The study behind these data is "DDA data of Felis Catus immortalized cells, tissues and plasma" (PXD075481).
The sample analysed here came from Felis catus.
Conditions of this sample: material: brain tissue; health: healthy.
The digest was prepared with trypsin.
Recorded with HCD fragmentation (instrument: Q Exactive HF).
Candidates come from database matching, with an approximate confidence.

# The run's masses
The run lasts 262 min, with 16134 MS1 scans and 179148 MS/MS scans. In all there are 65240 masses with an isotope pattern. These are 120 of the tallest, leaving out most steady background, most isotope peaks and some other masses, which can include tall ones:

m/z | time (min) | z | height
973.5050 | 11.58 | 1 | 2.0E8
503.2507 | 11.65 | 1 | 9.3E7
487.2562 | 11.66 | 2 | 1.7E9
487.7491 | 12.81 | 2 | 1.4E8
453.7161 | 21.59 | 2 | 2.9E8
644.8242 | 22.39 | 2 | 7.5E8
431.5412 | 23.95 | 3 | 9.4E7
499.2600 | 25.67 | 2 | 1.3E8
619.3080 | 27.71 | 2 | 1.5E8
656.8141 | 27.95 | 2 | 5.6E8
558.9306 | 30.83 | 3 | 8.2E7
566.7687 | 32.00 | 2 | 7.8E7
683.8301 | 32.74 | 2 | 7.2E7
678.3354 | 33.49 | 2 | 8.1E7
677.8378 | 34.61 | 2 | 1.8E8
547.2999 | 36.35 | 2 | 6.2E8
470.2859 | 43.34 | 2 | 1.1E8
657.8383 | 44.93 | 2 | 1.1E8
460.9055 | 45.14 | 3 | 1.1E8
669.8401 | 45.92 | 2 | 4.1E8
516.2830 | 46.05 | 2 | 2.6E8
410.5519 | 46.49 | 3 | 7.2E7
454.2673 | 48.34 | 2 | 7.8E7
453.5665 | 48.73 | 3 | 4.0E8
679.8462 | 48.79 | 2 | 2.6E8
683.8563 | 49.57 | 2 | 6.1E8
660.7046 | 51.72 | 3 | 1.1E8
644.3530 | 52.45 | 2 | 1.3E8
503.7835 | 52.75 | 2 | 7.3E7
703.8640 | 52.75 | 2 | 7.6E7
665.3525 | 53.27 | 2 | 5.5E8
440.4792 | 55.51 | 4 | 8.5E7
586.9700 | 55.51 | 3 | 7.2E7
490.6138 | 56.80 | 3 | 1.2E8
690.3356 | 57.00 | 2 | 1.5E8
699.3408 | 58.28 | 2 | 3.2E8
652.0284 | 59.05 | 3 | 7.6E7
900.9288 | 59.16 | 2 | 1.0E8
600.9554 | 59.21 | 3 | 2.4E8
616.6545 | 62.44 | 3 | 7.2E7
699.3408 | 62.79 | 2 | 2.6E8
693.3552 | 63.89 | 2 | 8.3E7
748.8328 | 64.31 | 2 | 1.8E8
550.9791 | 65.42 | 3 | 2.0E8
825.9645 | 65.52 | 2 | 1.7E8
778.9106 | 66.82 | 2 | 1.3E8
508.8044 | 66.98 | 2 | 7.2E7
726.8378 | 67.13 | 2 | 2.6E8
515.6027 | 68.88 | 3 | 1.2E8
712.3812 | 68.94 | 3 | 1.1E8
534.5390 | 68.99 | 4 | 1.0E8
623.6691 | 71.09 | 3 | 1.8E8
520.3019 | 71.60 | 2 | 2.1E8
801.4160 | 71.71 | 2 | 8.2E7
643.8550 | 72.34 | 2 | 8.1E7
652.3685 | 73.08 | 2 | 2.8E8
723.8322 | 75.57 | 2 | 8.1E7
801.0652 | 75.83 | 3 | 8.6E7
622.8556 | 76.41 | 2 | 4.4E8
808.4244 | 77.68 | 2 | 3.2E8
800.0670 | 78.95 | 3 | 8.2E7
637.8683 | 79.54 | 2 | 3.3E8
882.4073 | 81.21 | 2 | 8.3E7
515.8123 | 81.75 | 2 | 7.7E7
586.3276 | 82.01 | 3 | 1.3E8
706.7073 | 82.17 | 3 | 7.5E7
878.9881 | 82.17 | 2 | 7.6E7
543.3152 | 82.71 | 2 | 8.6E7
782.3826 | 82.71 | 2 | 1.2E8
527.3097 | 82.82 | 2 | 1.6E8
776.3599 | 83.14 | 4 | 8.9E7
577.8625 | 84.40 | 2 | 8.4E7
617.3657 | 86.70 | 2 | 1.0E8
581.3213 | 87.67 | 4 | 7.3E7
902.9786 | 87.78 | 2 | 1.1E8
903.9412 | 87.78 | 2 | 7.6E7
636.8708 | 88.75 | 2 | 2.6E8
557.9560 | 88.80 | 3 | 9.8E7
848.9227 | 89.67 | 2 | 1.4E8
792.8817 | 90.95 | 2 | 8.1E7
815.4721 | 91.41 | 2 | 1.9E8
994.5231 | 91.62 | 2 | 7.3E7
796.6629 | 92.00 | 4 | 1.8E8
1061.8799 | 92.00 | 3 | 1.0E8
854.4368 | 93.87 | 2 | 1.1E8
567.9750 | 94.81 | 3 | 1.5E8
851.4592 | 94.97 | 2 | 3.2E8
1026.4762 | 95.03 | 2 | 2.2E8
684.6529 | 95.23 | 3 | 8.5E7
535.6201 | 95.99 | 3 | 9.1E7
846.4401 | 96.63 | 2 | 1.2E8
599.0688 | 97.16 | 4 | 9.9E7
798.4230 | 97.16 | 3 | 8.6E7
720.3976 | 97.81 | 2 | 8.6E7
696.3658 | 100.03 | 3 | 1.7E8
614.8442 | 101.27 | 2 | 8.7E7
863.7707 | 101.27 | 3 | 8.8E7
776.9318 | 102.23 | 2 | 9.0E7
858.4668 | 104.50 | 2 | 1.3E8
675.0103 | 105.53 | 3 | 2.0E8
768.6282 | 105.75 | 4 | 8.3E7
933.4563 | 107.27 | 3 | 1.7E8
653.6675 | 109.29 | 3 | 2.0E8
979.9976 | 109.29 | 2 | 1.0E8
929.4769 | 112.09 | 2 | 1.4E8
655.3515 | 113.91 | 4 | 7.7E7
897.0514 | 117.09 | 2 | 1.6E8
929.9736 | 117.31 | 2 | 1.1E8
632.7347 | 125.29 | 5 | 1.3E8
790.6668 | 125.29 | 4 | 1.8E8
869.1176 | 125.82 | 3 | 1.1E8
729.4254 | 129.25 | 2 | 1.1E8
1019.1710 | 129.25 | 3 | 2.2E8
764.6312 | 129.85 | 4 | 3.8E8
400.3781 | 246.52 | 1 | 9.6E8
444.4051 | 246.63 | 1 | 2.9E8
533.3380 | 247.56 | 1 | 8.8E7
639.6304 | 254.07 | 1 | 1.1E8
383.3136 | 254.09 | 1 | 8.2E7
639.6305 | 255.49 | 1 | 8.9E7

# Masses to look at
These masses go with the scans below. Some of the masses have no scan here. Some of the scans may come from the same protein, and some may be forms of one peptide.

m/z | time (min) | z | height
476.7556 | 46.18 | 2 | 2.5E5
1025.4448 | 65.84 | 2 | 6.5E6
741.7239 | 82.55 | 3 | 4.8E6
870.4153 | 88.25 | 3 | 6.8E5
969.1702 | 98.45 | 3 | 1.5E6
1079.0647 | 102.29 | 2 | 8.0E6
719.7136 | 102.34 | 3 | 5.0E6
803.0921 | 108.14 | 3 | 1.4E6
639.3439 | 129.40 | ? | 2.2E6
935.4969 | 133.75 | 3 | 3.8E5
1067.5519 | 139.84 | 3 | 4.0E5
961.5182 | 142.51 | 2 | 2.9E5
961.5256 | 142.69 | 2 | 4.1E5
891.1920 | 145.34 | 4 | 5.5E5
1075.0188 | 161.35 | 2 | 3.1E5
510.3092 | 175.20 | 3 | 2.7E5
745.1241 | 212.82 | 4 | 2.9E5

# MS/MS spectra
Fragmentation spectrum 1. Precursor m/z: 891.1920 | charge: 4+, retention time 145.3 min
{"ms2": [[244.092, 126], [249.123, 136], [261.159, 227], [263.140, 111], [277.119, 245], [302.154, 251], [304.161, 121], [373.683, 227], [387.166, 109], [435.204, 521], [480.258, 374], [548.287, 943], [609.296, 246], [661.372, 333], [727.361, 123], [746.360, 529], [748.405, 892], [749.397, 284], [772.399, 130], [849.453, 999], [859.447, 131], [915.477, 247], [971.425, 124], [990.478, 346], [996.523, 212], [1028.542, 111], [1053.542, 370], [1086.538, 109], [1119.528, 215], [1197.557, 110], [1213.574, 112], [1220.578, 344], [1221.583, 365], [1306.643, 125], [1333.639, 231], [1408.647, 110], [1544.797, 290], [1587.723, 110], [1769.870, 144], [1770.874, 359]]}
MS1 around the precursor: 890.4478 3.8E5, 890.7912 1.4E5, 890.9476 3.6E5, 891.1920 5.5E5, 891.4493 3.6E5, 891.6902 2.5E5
Call: MAVQFELEDLNMRPDPEPLLTEMIHEAAYR isolated at M+3, probability 65%; alternatively MAVQFELEDLN(+0.98)MRPDPEPLLTEMIHEAAYR isolated at M+2, probability 25%
The extra dalton could be deamidation or an isotope peak.
Peak annotations, taking the likeliest candidate:
746.360 y6
480.258 y4
1221.583 y10+i
1770.874 y15+i
990.478 y8
1220.578 y10
302.154 b3
609.296 y5
1333.639 y11
373.683 y6^2
1119.528 y9
1769.870 y15
859.447 y7
772.399 y13^2
1086.538 y27^3

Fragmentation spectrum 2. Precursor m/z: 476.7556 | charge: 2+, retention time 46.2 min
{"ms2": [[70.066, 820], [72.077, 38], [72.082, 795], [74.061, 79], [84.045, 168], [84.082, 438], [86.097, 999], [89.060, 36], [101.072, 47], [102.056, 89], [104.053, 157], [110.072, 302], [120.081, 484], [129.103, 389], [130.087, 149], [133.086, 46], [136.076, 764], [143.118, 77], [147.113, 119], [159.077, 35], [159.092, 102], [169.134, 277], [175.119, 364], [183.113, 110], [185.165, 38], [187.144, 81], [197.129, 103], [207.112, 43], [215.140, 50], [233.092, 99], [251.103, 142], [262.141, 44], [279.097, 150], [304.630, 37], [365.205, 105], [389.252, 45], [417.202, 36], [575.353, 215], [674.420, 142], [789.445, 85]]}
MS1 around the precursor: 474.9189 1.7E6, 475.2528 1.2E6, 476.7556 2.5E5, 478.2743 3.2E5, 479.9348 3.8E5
Call: YDVSVTLR, probability 99%
Peak annotations:
86.097 Imm-L/I
72.082 Imm-V
136.076 Imm-Y
175.119 y1
575.353 y5
279.097 b2
674.420 y6
251.103 a2
197.129 int(TL-H2O)
789.445 y7
187.144 int(TL-CO)
74.061 Imm-T
215.140 int(TL)
389.252 y3

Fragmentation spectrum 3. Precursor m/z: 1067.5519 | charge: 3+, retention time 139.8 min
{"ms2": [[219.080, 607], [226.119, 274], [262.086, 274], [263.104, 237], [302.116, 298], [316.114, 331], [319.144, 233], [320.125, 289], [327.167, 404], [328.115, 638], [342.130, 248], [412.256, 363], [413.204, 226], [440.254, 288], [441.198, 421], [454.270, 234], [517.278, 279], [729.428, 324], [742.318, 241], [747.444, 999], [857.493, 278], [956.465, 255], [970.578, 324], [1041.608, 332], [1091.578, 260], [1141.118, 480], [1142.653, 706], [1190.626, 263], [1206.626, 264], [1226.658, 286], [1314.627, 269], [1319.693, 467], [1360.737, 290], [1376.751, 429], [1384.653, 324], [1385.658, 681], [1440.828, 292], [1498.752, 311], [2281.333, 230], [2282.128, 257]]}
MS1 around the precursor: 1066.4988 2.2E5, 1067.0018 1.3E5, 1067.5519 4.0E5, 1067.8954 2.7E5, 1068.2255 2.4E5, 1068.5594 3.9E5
Call: SMTC(+57.02)PATGIPEDVLTHIGEVASSVPLKDFK isolated at M+1, probability 60%
Peak annotations:
747.444 y6
219.080 b2
1141.118 y21^2
1376.751 y13
441.198 int(PEDV)
327.167 int(PATG)
729.428 y6-H2O
302.116 b3-H2O
1360.737 y26^2
320.125 b3
440.254 int(PATGI)
342.130 int(PED)
454.270 int(PLKD)

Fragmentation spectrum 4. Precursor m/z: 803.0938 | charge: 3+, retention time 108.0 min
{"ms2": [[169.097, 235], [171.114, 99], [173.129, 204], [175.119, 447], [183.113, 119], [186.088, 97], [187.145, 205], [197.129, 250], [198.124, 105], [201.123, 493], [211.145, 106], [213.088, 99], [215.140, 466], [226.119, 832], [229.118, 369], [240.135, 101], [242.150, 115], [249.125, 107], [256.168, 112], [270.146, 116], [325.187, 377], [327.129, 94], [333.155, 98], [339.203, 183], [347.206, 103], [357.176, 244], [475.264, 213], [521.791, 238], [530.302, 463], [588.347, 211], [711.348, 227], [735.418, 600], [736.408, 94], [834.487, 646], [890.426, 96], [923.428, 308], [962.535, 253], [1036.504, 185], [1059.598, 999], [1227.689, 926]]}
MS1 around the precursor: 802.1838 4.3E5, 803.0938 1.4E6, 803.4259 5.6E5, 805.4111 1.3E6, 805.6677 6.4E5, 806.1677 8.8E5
Call: AAITFSTESLSAPAPQVFLQATR isolated at M+1, probability 90%
Peak annotations:
1059.598 y9
1227.689 y11
226.119 int(PQ)
834.487 y7
735.418 y6
201.123 int(SL)
215.140 int(IT)
530.302 y9^2
175.119 y1
325.187 int(PQV)
197.129 int(IT-H2O)
521.791 y9-NH3^2
169.097 int(AP)
475.264 y4
588.347 y5
187.145 int(IT-CO)
173.129 int(SL-CO)
339.203 b4-H2O
183.113 int(SL-H2O)
242.150 int(LQ)
256.168 b3
249.125 int(TF)
198.124 int(PQ-CO)
347.206 y3
240.135 int(APA)
890.426 b9-H2O

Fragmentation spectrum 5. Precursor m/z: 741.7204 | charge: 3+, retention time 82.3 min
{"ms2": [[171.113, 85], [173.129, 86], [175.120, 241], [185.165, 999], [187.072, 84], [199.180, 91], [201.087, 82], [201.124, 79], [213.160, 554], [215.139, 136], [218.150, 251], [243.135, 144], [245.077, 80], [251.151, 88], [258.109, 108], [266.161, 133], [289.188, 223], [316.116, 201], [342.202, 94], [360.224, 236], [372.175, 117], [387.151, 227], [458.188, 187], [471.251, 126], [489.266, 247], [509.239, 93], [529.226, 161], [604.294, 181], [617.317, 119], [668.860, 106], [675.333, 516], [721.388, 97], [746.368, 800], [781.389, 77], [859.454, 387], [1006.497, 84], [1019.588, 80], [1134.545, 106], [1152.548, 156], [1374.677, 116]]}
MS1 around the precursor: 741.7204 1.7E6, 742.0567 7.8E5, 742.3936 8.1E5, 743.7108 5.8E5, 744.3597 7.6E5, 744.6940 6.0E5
Call: VLEELHKAEDSLLAADEAAAK, probability 99%
Peak annotations:
185.165 a2
746.368 y8
213.160 b2
675.333 y7
859.454 y9
218.150 y2
489.266 y5
360.224 y4
387.151 int(AADE)
289.188 y3
316.116 int(AED)
604.294 y6
243.135 int(LE)
215.139 int(LE-CO)
266.161 int(HK)
372.175 int(LEE)
1374.677 y14
258.109 int(AAD)
721.388 b6
342.202 b3
509.239 int(EELH)
251.151 int(LH)
187.072 int(AD)
201.087 int(AE)
245.077 int(ED)
201.124 y2-NH3

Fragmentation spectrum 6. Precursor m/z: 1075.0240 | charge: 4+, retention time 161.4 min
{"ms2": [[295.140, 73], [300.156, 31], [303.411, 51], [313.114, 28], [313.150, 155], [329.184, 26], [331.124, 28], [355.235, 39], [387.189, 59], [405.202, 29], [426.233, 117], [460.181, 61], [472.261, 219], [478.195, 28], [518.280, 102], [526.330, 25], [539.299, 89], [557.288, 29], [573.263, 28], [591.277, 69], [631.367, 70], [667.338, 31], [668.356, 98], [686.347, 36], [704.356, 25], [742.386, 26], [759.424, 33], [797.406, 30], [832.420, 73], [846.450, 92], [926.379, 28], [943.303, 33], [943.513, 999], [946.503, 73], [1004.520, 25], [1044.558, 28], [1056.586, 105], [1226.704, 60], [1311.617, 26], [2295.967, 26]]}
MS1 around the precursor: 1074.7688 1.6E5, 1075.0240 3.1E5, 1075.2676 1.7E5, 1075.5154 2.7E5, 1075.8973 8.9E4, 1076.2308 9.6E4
Call: FSAGDLLQIVNQDDANWWQAC(+57.02)HVEGGSAGLIPSQLLEEK isolated at M+1, probability 50%; alternatively FSAGDLLQIVNQDDAN(+0.98)WWQAC(+57.02)HVEGGSAGLIPSQLLEEK, probability 15%; alternatively FSAGDLLQIVN(+0.98)QDDANWWQAC(+57.02)HVEGGSAGLIPSQLLEEK, probability 15%
The extra dalton could be deamidation or an isotope peak.
Peak annotations, taking the likeliest candidate:
943.513 y8
472.261 y8^2
313.150 int(PSQ)
426.233 int(IPSQ)
1056.586 y9
518.280 y4
846.450 y7
832.420 b8
295.140 int(PSQ-H2O)
631.367 y5
591.277 b6
460.181 b5-H2O
1226.704 y11
387.189 y3-H2O
355.235 int(LLQ)
686.347 b7-H2O
759.424 y6
405.202 y3
478.195 b5
331.124 int(SAGD)
1044.558 b10
573.263 b6-H2O
742.386 y6-NH3
329.184 int(SQL)
704.356 b7

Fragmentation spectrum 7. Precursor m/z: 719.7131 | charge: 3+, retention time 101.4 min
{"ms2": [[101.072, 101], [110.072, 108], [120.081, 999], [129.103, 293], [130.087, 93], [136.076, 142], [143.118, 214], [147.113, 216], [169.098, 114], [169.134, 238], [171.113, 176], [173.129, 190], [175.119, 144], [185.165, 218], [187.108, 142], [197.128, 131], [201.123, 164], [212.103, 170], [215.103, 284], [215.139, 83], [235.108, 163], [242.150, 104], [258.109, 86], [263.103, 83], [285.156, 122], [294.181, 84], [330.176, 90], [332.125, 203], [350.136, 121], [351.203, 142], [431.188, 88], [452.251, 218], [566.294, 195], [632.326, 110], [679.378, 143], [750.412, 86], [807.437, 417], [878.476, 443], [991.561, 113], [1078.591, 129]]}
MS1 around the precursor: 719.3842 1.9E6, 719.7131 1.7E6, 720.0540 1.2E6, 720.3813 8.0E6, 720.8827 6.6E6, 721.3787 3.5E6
Call: ASAFALQEQPVVNAVIDDAAK, probability 60%
Peak annotations:
120.081 Imm-F
129.103 y1-H2O
147.113 y1
212.103 b3-H2O
201.123 y2-NH3
285.156 int(VNA)
632.326 y6
101.072 Imm-Q
130.087 y1-NH3
258.109 int(DAA)
Likely co-fragmented peptide: VDFSLAGALNTGFK (2+, m/z 720.38): b2 215.103, y2 294.181, y3 351.203, y4 452.251, y5 566.294, y6 679.378, y7 750.412, y8 807.437, y9 878.476, y10 991.561, y11 1078.591

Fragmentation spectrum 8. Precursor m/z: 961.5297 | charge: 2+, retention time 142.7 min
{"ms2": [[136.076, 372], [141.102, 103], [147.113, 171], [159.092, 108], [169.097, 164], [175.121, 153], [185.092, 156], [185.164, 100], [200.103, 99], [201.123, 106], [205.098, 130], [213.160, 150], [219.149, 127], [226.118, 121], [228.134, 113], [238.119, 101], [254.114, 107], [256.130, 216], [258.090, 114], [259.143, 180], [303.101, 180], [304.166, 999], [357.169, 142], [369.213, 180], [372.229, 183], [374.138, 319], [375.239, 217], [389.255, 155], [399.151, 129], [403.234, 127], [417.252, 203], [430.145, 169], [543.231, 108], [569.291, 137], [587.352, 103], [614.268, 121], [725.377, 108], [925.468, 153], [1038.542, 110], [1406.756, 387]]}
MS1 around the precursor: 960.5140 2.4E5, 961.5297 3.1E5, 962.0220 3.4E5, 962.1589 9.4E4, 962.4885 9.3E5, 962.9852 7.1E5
Call: VGFVLPSAIINEISFSTK, probability 90%
Peak annotations:
304.166 b3
1406.756 y13
375.239 a4
256.130 int(PSA)
417.252 int(GFVL)
369.213 int(LPSA)
147.113 y1
925.468 y8
569.291 y5
403.234 b4
1038.542 y9
238.119 int(PSA-H2O)

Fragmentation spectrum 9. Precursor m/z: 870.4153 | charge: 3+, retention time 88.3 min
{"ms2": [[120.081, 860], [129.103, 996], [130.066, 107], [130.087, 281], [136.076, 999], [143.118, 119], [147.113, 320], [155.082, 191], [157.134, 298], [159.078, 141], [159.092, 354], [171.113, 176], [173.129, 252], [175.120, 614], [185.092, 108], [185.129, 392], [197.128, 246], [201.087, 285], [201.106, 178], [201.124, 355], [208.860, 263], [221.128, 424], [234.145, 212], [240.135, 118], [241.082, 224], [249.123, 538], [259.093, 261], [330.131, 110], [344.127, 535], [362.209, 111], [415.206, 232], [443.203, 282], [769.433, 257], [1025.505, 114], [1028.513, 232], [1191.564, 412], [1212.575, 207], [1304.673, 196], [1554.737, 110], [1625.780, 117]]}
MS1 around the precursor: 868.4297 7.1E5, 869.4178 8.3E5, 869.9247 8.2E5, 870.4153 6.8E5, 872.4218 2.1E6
Call: LAEEVPMDVASYLYSGDSHELKR, probability 90%
Peak annotations:
136.076 Imm-Y
175.120 y1
344.127 int(PMD)
1191.564 y10
185.129 b2
157.134 a2
769.433 y6
1028.513 y9
1304.673 y11
1625.780 y14
1025.505 y18-H2O^2
1554.737 y13
330.131 int(AEE)

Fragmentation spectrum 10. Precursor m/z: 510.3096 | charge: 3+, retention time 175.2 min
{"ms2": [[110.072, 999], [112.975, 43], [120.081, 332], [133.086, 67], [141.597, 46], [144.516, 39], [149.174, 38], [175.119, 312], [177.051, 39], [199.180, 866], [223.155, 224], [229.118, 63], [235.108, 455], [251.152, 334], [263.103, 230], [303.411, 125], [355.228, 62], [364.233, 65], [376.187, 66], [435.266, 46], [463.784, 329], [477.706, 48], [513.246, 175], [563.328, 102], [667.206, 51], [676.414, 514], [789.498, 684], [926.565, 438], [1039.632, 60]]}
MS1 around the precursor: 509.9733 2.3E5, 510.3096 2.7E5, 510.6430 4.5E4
Call: LIDFLHLLQLFR isolated at M+1, probability 99%
Peak annotations:
110.072 Imm-H
199.180 a2
789.498 y6
676.414 y5
235.108 int(DF-CO)
926.565 y7
251.152 int(LH)
120.081 Imm-F
463.784 y7^2
175.119 y1
263.103 int(DF)
223.155 int(LH-CO)
513.246 int(DFLH)
563.328 y4
376.187 int(IDF)
364.233 int(LHL)
229.118 int(ID)
1039.632 y8
435.266 y3

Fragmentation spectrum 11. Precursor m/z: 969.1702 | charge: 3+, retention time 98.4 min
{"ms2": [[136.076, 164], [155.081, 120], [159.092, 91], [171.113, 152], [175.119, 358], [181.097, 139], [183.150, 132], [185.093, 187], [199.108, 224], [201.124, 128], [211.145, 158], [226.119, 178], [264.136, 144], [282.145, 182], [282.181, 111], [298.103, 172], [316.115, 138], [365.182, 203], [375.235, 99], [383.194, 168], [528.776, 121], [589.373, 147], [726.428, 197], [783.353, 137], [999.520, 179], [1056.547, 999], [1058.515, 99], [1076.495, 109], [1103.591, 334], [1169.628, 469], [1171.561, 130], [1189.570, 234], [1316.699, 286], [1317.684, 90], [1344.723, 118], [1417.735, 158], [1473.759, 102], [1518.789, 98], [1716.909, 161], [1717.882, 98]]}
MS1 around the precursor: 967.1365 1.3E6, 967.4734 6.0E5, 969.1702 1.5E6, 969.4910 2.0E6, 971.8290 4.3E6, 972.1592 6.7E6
Call: EADLDKEFQLPTTTFIGGSEHTLSLR, probability 99%
Peak annotations:
1056.547 y10
1169.628 y11
175.119 y1
1316.699 y12
1189.570 b10
199.108 int(PT)
726.428 y6
999.520 y9
298.103 b3-H2O
1716.909 y16
211.145 int(LP)
1417.735 y13
171.113 int(IG)
589.373 y5
181.097 int(PT-H2O)
316.115 b3
783.353 b7-H2O
183.150 int(LP-CO)
1171.561 b10-H2O
201.124 int(LS)
528.776 y10^2
1076.495 b9
375.235 y3
1518.789 y14

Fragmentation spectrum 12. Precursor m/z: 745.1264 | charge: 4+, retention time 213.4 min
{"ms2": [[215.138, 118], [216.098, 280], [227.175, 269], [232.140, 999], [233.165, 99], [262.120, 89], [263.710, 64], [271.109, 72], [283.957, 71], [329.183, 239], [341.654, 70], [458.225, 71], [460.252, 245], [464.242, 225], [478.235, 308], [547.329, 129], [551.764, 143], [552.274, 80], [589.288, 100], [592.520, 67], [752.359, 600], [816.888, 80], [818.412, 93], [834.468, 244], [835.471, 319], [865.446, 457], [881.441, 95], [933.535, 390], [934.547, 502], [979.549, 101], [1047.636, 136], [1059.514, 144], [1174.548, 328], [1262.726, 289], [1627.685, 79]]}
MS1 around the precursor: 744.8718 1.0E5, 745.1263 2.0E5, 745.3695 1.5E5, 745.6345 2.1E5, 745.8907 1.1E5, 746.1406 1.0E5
Call: no peptide assigned
A peptide near this m/z would explain some peaks: VDDKVNFHFILFNNVDGHLYELDGR (4+, m/z 744.87): y2 232.140, b4 458.225, y4 460.252, y6 752.359, y7 865.446, y10 1174.548

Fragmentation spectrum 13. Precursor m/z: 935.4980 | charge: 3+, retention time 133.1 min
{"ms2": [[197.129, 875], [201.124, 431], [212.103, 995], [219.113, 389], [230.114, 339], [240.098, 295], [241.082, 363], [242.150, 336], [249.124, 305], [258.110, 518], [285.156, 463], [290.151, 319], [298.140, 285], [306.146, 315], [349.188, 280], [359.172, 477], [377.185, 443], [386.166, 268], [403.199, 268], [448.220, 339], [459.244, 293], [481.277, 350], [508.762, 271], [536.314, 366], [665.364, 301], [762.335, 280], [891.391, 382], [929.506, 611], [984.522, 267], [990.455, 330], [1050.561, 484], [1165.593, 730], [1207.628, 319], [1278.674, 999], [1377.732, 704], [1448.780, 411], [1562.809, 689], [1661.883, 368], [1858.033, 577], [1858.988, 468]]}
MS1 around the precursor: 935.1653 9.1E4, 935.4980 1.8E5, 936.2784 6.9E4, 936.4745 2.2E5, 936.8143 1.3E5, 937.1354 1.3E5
Call: ASAFALQEQPVVNAVIDDAAKEVVYR isolated at M+1, probability 95%
Peak annotations:
1278.674 y11
212.103 b3-H2O
197.129 int(PV)
1165.593 y10
1377.732 y12
1562.809 y14
929.506 y17^2
1858.033 y17
258.110 int(QE)
1050.561 y9
359.172 b4-H2O
285.156 int(VNA)
377.185 b4
1448.780 y13
219.113 int(AF)
1661.883 y15
536.314 y4
481.277 int(PVVNA)
230.114 b3
448.220 b5
242.150 int(LQ)
290.151 int(AFA)
306.146 int(SAF)
665.364 y5
240.098 int(QE-H2O)
349.188 a4
386.166 int(QEQ)
984.522 y18-H2O^2

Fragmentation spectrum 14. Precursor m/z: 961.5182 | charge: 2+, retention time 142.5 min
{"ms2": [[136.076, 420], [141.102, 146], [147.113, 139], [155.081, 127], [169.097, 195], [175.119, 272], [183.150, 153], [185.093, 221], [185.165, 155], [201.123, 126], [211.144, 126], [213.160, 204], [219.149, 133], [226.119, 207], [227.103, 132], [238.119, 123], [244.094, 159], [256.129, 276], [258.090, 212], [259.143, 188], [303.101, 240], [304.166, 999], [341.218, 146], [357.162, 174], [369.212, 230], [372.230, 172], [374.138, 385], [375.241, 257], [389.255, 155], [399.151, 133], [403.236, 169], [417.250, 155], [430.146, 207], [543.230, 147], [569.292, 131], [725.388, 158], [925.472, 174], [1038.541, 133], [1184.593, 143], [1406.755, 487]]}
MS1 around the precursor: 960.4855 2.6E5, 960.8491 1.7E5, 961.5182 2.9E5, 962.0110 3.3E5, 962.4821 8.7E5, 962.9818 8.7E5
The same precursor as scan 8 and at about the same time. Recurring here: that scan's b3, b4, y1, y5, y8, y9 and y13.
Call: VGFVLPSAIINEISFSTK, probability 90%
Peak annotations:
304.166 b3
1406.755 y13
256.129 int(PSA)
375.241 a4
369.212 int(LPSA)
925.472 y8
403.236 b4
417.250 int(GFVL)
341.218 int(IIN)
147.113 y1
1038.541 y9
569.292 y5
238.119 int(PSA-H2O)

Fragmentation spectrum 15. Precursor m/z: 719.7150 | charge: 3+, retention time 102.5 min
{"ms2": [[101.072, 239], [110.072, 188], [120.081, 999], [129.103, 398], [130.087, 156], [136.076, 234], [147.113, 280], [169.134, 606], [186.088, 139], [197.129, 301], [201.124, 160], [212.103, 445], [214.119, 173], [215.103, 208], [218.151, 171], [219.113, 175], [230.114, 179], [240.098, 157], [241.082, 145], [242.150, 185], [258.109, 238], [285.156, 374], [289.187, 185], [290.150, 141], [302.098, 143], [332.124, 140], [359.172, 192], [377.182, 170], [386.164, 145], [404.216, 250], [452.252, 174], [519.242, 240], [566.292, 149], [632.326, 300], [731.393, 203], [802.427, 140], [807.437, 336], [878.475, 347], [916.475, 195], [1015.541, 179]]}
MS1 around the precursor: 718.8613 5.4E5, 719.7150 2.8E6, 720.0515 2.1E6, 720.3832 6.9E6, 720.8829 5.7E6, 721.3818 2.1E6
Call: ASAFALQEQPVVNAVIDDAAK, probability 99%
Peak annotations:
120.081 Imm-F
169.134 int(PV-CO)
212.103 b3-H2O
129.103 y1-H2O
285.156 int(VNA)
197.129 int(PV)
632.326 y6
147.113 y1
404.216 y4
519.242 y5
101.072 Imm-Q
258.109 int(QE)
731.393 y7
916.475 y9
359.172 b4-H2O
242.150 int(LQ)
289.187 y3
1015.541 y10
230.114 b3
219.113 int(AF)
214.119 int(VN)
218.151 y2
377.182 b4
201.124 y2-NH3
240.098 int(QE-H2O)
130.087 y1-NH3
302.098 int(DDA)
290.150 int(AFA)
802.427 y8
186.088 int(NA)
Likely co-fragmented peptide: VDFSLAGALNTGFK (2+, m/z 720.38): b2 215.103, y4 452.252, y5 566.292, y8 807.437, y9 878.475

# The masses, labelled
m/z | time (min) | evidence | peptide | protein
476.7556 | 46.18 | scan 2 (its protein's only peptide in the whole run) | YDVSVTLR | SCN2B (rests on one peptide)
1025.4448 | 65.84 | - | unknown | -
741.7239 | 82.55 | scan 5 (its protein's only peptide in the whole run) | VLEELHKAEDSLLAADEAAAK | TPM1 (rests on one peptide)
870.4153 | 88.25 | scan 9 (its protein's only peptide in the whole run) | LAEEVPMDVASYLYSGDSHELKR | GPR158 (rests on one peptide)
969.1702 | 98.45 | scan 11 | EADLDKEFQLPTTTFIGGSEHTLSLR | OGDHL
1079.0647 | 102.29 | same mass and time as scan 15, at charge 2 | ASAFALQEQPVVNAVIDDAAK | DLST
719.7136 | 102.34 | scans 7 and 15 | ASAFALQEQPVVNAVIDDAAK | DLST
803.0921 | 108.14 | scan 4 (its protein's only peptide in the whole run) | AAITFSTESLSAPAPQVFLQATR isolated at M+1 | GPR158 (rests on one peptide)
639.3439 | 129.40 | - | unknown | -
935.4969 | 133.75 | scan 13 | ASAFALQEQPVVNAVIDDAAKEVVYR isolated at M+1 | DLST
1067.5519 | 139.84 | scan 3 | SMTC(+57.02)PATGIPEDVLTHIGEVASSVPLKDFK isolated at M+1 (uncertain) | OGDHL, if the peptide is right
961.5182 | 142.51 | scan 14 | VGFVLPSAIINEISFSTK | KRT222
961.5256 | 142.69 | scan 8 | VGFVLPSAIINEISFSTK | KRT222
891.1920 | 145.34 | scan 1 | MAVQFELEDLNMRPDPEPLLTEMIHEAAYR isolated at M+3 (uncertain) | PMPCA
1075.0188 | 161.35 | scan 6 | FSAGDLLQIVNQDDANWWQAC(+57.02)HVEGGSAGLIPSQLLEEK isolated at M+1 (only a guess) | MPP2, if the peptide is right
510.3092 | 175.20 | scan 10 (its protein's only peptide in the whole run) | LIDFLHLLQLFR isolated at M+1 | SPTA1 (rests on one peptide)
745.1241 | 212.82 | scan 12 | unknown | -

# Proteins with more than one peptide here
- Scans 4 and 9: 2 peptides of G-protein coupled receptors family 3 profile domain-containing protein (GPR158, A0ABI7YDC2). These scans cover residues 71-93 and 171-193 of its 1203 residues.
- Scans 13 and 15: 2 peptides of Dihydrolipoyllysine-residue succinyltransferase component of 2-oxoglutarate dehydrogenase complex, mitochondrial (DLST, A0ABI8ACZ6). These scans cover residues 293-318 of its 459 residues. Scan 7 may belong here too.